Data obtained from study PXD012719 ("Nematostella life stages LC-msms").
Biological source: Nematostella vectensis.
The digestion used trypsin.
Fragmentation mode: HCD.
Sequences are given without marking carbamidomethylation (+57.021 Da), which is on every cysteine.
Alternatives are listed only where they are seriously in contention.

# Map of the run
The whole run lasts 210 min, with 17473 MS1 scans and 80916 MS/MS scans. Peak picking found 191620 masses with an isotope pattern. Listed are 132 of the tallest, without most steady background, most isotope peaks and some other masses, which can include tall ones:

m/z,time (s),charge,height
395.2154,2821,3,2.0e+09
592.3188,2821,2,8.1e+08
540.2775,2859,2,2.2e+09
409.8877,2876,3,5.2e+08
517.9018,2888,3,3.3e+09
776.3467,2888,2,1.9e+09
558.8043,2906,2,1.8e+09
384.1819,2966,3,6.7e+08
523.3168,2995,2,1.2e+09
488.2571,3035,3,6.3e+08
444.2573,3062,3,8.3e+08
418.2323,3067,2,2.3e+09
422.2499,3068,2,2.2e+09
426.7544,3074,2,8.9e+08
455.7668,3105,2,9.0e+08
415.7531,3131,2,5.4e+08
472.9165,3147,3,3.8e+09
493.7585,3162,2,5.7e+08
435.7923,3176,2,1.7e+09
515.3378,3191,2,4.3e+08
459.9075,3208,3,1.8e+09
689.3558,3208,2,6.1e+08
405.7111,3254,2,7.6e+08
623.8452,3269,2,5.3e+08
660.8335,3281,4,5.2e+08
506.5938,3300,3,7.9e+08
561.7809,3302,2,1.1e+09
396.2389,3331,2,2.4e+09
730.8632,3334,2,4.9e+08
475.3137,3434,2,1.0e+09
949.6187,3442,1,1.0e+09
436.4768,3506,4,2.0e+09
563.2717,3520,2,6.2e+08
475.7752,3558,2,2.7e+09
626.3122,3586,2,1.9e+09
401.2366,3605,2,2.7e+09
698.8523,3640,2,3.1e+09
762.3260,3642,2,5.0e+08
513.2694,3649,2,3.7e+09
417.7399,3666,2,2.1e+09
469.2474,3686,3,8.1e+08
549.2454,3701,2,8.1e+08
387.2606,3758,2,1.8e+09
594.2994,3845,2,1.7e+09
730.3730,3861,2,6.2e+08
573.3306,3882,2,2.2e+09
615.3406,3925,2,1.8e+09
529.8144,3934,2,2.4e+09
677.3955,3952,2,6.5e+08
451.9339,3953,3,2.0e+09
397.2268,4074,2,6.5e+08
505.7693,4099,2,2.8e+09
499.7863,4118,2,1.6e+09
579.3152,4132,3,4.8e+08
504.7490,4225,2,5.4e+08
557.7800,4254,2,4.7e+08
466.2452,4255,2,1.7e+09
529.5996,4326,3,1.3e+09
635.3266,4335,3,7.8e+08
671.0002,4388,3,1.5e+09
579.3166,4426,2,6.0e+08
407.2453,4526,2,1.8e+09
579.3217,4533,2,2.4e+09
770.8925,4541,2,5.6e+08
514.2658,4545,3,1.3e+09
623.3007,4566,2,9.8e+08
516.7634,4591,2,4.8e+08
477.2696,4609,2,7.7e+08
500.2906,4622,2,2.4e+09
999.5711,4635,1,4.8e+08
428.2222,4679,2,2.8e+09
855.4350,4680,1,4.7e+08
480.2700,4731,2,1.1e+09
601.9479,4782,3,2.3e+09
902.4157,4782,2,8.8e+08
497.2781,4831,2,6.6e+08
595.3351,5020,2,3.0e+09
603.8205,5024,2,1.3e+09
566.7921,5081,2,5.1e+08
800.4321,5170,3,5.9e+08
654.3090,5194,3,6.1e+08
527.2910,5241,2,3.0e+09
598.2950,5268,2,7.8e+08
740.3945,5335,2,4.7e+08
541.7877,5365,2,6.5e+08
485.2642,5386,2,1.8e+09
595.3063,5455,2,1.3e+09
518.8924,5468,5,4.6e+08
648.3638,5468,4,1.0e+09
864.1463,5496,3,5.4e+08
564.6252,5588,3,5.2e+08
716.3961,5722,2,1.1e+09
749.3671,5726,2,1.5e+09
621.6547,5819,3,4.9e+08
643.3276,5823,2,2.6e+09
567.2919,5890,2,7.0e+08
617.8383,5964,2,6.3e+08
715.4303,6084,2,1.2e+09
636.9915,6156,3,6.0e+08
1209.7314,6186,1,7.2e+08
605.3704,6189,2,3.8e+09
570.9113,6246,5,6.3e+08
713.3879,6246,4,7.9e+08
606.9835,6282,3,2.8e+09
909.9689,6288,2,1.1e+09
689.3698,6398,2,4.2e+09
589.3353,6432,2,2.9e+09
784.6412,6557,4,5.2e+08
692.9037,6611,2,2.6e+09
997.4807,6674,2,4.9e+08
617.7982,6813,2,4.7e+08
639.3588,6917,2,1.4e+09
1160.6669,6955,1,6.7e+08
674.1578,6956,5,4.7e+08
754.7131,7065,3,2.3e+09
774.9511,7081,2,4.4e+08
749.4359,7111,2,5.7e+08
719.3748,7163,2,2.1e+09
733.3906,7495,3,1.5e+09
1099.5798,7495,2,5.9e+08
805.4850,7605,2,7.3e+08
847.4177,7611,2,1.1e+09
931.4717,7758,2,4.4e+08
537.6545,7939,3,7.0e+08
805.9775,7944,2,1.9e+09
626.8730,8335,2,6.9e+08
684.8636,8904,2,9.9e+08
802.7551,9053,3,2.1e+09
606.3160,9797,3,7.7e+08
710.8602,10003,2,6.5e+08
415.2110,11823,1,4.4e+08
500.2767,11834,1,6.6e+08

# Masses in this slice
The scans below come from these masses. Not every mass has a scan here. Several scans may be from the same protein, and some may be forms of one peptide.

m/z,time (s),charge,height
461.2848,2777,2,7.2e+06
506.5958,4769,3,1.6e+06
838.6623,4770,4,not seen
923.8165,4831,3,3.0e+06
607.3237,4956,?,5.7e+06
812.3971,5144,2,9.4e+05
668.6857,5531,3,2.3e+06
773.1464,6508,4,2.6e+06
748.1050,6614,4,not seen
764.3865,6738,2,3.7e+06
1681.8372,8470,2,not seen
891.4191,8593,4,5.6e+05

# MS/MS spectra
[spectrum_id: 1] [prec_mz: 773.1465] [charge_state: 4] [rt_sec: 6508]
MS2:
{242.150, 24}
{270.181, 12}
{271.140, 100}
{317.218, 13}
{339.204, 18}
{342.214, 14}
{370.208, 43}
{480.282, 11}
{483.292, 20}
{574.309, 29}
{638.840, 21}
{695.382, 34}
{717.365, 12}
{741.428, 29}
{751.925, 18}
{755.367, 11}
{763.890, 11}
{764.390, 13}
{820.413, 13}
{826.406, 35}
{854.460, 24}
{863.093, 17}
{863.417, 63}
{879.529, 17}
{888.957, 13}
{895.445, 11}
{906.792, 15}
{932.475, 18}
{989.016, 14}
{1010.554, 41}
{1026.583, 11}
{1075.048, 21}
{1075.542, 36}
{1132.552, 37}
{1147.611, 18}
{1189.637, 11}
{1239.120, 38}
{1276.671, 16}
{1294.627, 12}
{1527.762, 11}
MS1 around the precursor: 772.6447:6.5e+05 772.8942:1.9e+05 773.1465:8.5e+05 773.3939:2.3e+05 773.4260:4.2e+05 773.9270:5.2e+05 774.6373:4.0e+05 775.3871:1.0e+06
Sequence: AAQVLQGGVDGDLSHLTFMHGVSTSVYGLK at M+2, 98%
Peak labels: 317.218 is y3+, 480.282 is y4+, 854.460 is y8+, 1010.554 is y10+, 1147.611 is y11+, 574.309 is y11++, 763.890 is y14++, 888.957 is y16++, 932.475 is y17++, 989.016 is y18++, 1075.048 is y20++, 1132.552 is y21++, 755.367 is y21+++, 1239.120 is y24++, 826.406 is y24+++, 906.792 is y26+++, 271.140 is b3+, 370.208 is b4+, 483.292 is b5+, 1294.627 is b14-NH3+, 342.214 is a4+, 242.150 is int. LQ, 764.390 is y14++ iso1, 1075.542 is y20++ iso1

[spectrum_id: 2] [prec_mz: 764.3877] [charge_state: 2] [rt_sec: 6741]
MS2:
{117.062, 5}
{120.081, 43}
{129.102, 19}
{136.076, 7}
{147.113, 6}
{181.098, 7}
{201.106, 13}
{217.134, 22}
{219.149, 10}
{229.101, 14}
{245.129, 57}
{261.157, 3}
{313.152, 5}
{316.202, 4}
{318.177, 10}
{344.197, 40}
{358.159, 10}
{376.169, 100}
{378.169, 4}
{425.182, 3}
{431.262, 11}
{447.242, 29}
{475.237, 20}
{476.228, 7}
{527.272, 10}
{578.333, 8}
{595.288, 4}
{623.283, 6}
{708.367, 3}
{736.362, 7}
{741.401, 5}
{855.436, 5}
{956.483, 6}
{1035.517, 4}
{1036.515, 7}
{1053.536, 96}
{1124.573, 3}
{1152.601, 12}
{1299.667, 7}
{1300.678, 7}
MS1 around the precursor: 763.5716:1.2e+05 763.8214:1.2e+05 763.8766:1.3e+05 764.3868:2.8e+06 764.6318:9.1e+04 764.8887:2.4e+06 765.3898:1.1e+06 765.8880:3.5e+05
Sequence: MPFVPTNYFLGNK, 99%
Peak labels: 147.113 is y1+, 261.157 is y2+, 318.177 is y3+, 431.262 is y4+, 578.333 is y5+, 855.436 is y7+, 956.483 is y8+, 1053.536 is y9+, 527.272 is y9++, 1152.601 is y10+, 1299.667 is y11+, 229.101 is b2+, 376.169 is b3+, 475.237 is b4+, 129.102 is y1-H2O+, 1035.517 is y9-H2O+, 1036.515 is y9-NH3+, 358.159 is b3-H2O+, 201.106 is a2+, 447.242 is a4+, 217.134 is int. PF-CO, 245.129 is int. PF, 313.152 is int. PTN, 344.197 is int. PFV, 425.182 is int. NYF, 623.283 is int. PTNYF, 736.362 is int. PTNYFL, 120.081 is imm F, 136.076 is imm Y, 1300.678 is y11+ iso1

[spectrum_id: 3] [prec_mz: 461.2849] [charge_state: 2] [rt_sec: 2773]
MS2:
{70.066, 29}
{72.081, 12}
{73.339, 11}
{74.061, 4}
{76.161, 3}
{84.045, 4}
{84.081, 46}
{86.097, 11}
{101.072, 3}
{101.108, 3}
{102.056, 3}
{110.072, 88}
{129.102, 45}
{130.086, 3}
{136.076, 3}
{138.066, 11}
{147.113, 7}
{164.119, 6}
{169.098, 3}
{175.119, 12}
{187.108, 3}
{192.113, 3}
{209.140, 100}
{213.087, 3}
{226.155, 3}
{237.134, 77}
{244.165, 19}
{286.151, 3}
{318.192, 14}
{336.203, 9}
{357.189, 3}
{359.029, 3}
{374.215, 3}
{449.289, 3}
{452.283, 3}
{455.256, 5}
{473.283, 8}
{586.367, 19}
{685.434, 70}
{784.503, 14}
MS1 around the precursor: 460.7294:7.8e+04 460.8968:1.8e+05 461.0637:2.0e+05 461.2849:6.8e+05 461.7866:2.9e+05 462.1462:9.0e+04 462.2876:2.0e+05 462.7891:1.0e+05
Sequence: HVVVGLAAR, 55% / HVVSPVKR, 45%
Different peptides fit this precursor.
Peak labels for the leading candidate: 175.119 is y1+, 586.367 is y6+, 685.434 is y7+, 784.503 is y8+, 237.134 is b2+, 336.203 is b3+, 318.192 is b3-H2O+, 209.140 is a2+, 452.283 is precursor-H2O++, 72.081 is imm V, 86.097 is imm L/I, 110.072 is imm H

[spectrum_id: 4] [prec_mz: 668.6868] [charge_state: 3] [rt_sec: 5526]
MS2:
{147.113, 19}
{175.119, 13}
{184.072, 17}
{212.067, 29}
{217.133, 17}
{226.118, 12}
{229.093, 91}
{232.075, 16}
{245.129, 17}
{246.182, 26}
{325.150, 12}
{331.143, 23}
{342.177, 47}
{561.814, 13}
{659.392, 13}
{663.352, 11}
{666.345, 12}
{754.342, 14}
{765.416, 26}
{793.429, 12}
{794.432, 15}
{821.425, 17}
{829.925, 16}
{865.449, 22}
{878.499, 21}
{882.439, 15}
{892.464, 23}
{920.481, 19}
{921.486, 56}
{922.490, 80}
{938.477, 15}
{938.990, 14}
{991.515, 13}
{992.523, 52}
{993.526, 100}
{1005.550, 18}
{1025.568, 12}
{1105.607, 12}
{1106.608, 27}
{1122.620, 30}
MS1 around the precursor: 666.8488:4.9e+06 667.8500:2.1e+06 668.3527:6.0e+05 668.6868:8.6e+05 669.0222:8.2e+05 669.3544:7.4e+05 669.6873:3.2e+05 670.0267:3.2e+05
Sequence: KFDFTDKPFIVQYEVK, 99%
Peak labels: 147.113 is y1+, 246.182 is y2+, 666.345 is y5+, 765.416 is y6+, 878.499 is y7+, 1025.568 is y8+, 1122.620 is y9+, 561.814 is y9++, 938.477 is y15++, 754.342 is b6+, 882.439 is b7+

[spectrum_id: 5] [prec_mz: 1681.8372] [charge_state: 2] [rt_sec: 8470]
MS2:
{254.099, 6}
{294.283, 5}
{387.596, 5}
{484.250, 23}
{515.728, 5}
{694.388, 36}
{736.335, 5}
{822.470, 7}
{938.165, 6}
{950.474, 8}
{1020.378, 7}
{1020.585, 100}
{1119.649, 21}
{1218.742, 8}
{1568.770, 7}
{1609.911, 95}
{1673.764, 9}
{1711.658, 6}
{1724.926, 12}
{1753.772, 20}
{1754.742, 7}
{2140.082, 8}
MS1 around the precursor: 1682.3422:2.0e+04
Sequence: LLYCLWTCLGQDDDPFFVVPTKPLPPDR, 90%
Peak labels: 484.250 is y4+, 694.388 is y6+, 822.470 is y7+, 1020.585 is y9+, 1119.649 is y10+, 1218.742 is y11+, 1609.911 is y14+, 1724.926 is y15+, 2140.082 is y19+, 1568.770 is y26++, 950.474 is b7+, 1753.772 is b14+

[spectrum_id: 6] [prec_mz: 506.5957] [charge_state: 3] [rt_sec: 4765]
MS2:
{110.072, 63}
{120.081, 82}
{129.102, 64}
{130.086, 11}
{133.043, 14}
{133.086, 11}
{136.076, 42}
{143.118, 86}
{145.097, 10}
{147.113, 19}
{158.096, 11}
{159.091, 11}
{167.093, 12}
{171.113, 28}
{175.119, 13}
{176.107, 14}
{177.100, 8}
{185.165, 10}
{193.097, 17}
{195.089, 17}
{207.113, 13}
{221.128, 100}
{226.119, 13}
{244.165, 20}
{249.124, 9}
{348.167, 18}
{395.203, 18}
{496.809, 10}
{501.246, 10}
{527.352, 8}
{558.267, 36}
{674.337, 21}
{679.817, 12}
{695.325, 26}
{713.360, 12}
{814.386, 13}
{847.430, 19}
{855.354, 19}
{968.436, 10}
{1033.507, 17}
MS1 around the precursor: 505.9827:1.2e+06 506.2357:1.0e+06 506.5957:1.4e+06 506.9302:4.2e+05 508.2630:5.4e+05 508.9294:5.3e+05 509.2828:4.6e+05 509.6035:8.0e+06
Sequence: AVADKWAQDSWLK, 90%
Peak labels: 147.113 is y1+, 847.430 is y7+, 1033.507 is y8+, 674.337 is y11++, 171.113 is b2+, 129.102 is y1-H2O+, 130.086 is y1-NH3+, 143.118 is a2+, 501.246 is int. ADKW, 159.091 is imm W

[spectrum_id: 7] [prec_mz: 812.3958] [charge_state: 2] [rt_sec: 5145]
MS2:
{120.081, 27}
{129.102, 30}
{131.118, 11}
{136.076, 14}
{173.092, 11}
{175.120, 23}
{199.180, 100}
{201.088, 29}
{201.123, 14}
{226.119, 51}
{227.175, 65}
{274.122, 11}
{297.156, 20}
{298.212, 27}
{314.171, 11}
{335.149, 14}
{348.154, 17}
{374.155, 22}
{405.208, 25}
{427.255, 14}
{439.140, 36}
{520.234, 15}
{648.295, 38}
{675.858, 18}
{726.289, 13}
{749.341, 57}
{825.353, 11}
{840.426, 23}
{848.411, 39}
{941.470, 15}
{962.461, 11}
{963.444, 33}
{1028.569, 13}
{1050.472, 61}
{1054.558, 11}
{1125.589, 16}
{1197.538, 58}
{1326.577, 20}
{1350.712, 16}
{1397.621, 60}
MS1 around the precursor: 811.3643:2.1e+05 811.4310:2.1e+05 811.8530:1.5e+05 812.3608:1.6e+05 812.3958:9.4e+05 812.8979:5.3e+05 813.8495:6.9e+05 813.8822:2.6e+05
Sequence: LIAEFSDVTGADTER, 99%
Peak labels: 175.120 is y1+, 405.208 is y3+, 520.234 is y4+, 648.295 is y6+, 749.341 is y7+, 848.411 is y8+, 963.444 is y9+, 1050.472 is y10+, 1197.538 is y11+, 1326.577 is y12+, 1397.621 is y13+, 227.175 is b2+, 298.212 is b3+, 427.255 is b4+, 199.180 is a2+, 173.092 is int. AE-CO, 201.088 is int. AE, 201.123 is int. VT, 314.171 is int. IAE, 348.154 is int. AEF, 120.081 is imm F

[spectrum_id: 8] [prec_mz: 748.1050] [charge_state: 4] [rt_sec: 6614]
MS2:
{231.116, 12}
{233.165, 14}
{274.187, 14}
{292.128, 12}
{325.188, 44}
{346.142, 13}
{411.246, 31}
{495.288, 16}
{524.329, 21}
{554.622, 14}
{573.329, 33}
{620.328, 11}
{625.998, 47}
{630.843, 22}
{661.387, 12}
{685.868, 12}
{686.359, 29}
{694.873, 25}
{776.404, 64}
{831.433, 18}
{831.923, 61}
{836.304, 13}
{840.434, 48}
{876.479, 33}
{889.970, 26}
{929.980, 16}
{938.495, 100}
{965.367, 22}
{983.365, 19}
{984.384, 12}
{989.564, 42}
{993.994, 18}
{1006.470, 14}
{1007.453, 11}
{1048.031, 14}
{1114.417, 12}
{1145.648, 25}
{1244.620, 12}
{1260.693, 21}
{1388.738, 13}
Sequence: MVDFCGWSMPVQYQDGVLQSHLHVR, 99%
Peak labels: 274.187 is y2+, 411.246 is y3+, 524.329 is y4+, 661.387 is y5+, 876.479 is y7+, 989.564 is y8+, 495.288 is y8++, 1145.648 is y10+, 573.329 is y10++, 630.843 is y11++, 1388.738 is y12+, 694.873 is y12++, 776.404 is y13++, 840.434 is y14++, 889.970 is y15++, 938.495 is y16++, 625.998 is y16+++, 231.116 is b2+, 346.142 is b3+, 983.365 is b8+, 1114.417 is b9+, 685.868 is y12-H2O++, 686.359 is y12-NH3++, 831.433 is y14-H2O++, 831.923 is y14-NH3++, 929.980 is y16-NH3++, 965.367 is b8-H2O+, 292.128 is int. QY, 325.188 is int. PVQ

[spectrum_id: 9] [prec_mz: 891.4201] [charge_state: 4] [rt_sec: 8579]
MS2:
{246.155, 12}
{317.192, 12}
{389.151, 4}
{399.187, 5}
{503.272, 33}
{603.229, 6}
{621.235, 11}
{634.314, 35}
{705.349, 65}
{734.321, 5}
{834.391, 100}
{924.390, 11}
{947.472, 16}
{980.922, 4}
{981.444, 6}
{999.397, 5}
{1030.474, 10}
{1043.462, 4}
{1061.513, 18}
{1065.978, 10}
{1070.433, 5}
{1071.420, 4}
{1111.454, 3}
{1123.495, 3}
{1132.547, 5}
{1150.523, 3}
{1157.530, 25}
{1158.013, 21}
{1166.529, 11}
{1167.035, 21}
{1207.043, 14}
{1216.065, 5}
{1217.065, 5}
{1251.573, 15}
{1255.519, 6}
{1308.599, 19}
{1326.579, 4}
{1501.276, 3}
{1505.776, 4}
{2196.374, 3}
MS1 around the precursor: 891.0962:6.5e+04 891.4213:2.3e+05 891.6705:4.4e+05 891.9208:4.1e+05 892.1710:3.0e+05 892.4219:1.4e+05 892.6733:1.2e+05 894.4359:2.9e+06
Sequence: DLCTTIDFDPDKAM(+15.99)GHIVAGGTVANIEAMWAAR, 90%
Peak labels: 246.155 is y2+, 317.192 is y3+, 503.272 is y4+, 634.314 is y5+, 705.349 is y6+, 834.391 is y7+, 947.472 is y8+, 1061.513 is y9+, 1132.547 is y10+, 389.151 is b3+, 1166.529 is b22++, 1216.065 is b23++, 1251.573 is b24++, 1308.599 is b25++, 1157.530 is b22-H2O++, 1158.013 is b22-NH3++, 1167.035 is b22++ iso1

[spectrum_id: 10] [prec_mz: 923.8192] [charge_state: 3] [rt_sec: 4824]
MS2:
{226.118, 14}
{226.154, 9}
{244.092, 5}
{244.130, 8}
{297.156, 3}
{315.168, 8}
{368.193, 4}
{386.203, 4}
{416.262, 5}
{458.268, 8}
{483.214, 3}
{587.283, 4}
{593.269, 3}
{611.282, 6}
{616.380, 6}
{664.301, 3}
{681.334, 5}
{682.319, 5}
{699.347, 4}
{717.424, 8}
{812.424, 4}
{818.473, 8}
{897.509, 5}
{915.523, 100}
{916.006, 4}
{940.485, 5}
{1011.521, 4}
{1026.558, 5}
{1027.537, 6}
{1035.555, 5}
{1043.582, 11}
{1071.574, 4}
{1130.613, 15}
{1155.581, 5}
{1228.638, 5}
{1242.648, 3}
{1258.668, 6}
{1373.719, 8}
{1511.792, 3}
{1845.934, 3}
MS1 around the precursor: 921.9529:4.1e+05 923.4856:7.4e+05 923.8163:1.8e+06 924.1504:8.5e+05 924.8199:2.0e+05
Sequence: ATAAANQAPKPFNIDQSQPTTSIQIR at M+1, 95%
Peak labels: 416.262 is y3+, 616.380 is y5+, 717.424 is y6+, 818.473 is y7+, 915.523 is y8+, 458.268 is y8++, 1043.582 is y9+, 1130.613 is y10+, 1258.668 is y11+, 1373.719 is y12+, 1035.555 is y18++, 244.130 is b3+, 315.168 is b4+, 386.203 is b5+, 699.347 is b8+, 897.509 is y8-H2O+, 1026.558 is y9-NH3+, 226.118 is b3-H2O+, 297.156 is b4-H2O+, 368.193 is b5-H2O+, 483.214 is b6-NH3+, 611.282 is b7-NH3+, 681.334 is b8-H2O+, 682.319 is b8-NH3+, 226.154 is int. PK, 244.092 is int. DQ, 587.283 is int. PFNID

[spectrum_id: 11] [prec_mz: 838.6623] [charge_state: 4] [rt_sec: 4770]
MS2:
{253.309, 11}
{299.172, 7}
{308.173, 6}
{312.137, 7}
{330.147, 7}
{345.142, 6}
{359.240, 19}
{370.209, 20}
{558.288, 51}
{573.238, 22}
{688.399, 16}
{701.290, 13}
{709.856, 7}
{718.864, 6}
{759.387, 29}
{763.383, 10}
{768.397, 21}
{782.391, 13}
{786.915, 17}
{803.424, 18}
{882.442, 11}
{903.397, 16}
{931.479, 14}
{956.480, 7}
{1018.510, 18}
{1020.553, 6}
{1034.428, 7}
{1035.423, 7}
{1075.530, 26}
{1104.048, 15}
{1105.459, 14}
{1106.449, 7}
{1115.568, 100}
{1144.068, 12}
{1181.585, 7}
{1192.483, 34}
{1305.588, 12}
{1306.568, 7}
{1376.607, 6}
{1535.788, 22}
Sequence: LGDTEGGVARPQPGTVPMTQDQPSQDTEVALR at M+1, 85%
Peak labels: 359.240 is y3+, 688.399 is y6+, 803.424 is y7+, 931.479 is y8+, 1018.510 is y9+, 1115.568 is y10+, 558.288 is y10++, 956.480 is b10+, 1181.585 is b12+, 718.864 is b15++, 1535.788 is b16+, 768.397 is b16++, 882.442 is b18++, 709.856 is b15-H2O++, 759.387 is b16-H2O++, 312.137 is int. PMT-H2O, 330.147 is int. PMT, 345.142 is int. TQD, 573.238 is int. PMTQD, 701.290 is int. PMTQDQ

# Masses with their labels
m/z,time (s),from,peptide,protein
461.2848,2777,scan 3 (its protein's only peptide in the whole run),HVVVGLAAR (uncertain),"Uncharacterized protein (A7S7J1), if the peptide is right (rests on one peptide)"
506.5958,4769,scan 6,AVADKWAQDSWLK,Calnexin (A7RFV3)
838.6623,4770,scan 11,LGDTEGGVARPQPGTVPMTQDQPSQDTEVALR at M+1,NSFL1 cofactor p47 (A7SCW2)
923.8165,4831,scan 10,ATAAANQAPKPFNIDQSQPTTSIQIR at M+1,NSFL1 cofactor p47 (A7SCW2)
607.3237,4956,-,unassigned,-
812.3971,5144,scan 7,LIAEFSDVTGADTER,NSFL1 cofactor p47 (A7SCW2)
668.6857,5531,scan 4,KFDFTDKPFIVQYEVK,Calnexin (A7RFV3)
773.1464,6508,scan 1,AAQVLQGGVDGDLSHLTFMHGVSTSVYGLK at M+2,Aminomethyltransferase (A7SY95)
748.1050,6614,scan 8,MVDFCGWSMPVQYQDGVLQSHLHVR,Aminomethyltransferase (A7SY95)
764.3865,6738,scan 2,MPFVPTNYFLGNK,Aminomethyltransferase (A7SY95)
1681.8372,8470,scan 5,LLYCLWTCLGQDDDPFFVVPTKPLPPDR,a variant or close relative of Uncharacterized protein (A7T892)
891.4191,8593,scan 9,DLCTTIDFDPDKAM(+15.99)GHIVAGGTVANIEAMWAAR,a variant or close relative of Uncharacterized protein (A7T892)

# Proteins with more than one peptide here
- Scans 1, 2 and 8: 3 peptides of Aminomethyltransferase (NEMVEDRAFT_v1g137645, A7SY95). These scans cover residues 17-41, 154-183 and 361-373 of its 373 residues.
- Scans 4 and 6: 2 peptides of Calnexin (NEMVEDRAFT_v1g80092, A7RFV3). These scans cover residues 56-71 and 362-374 of its 433 residues.
- Scans 5 and 9: 2 peptides of Uncharacterized protein (NEMVEDRAFT_v1g60834, A7T892) or of its close relatives.
- Scans 7, 10 and 11: 3 peptides of NSFL1 cofactor p47 (NEMVEDRAFT_v1g113586, A7SCW2). These scans cover residues 10-24, 181-212 and 303-328 of its 397 residues.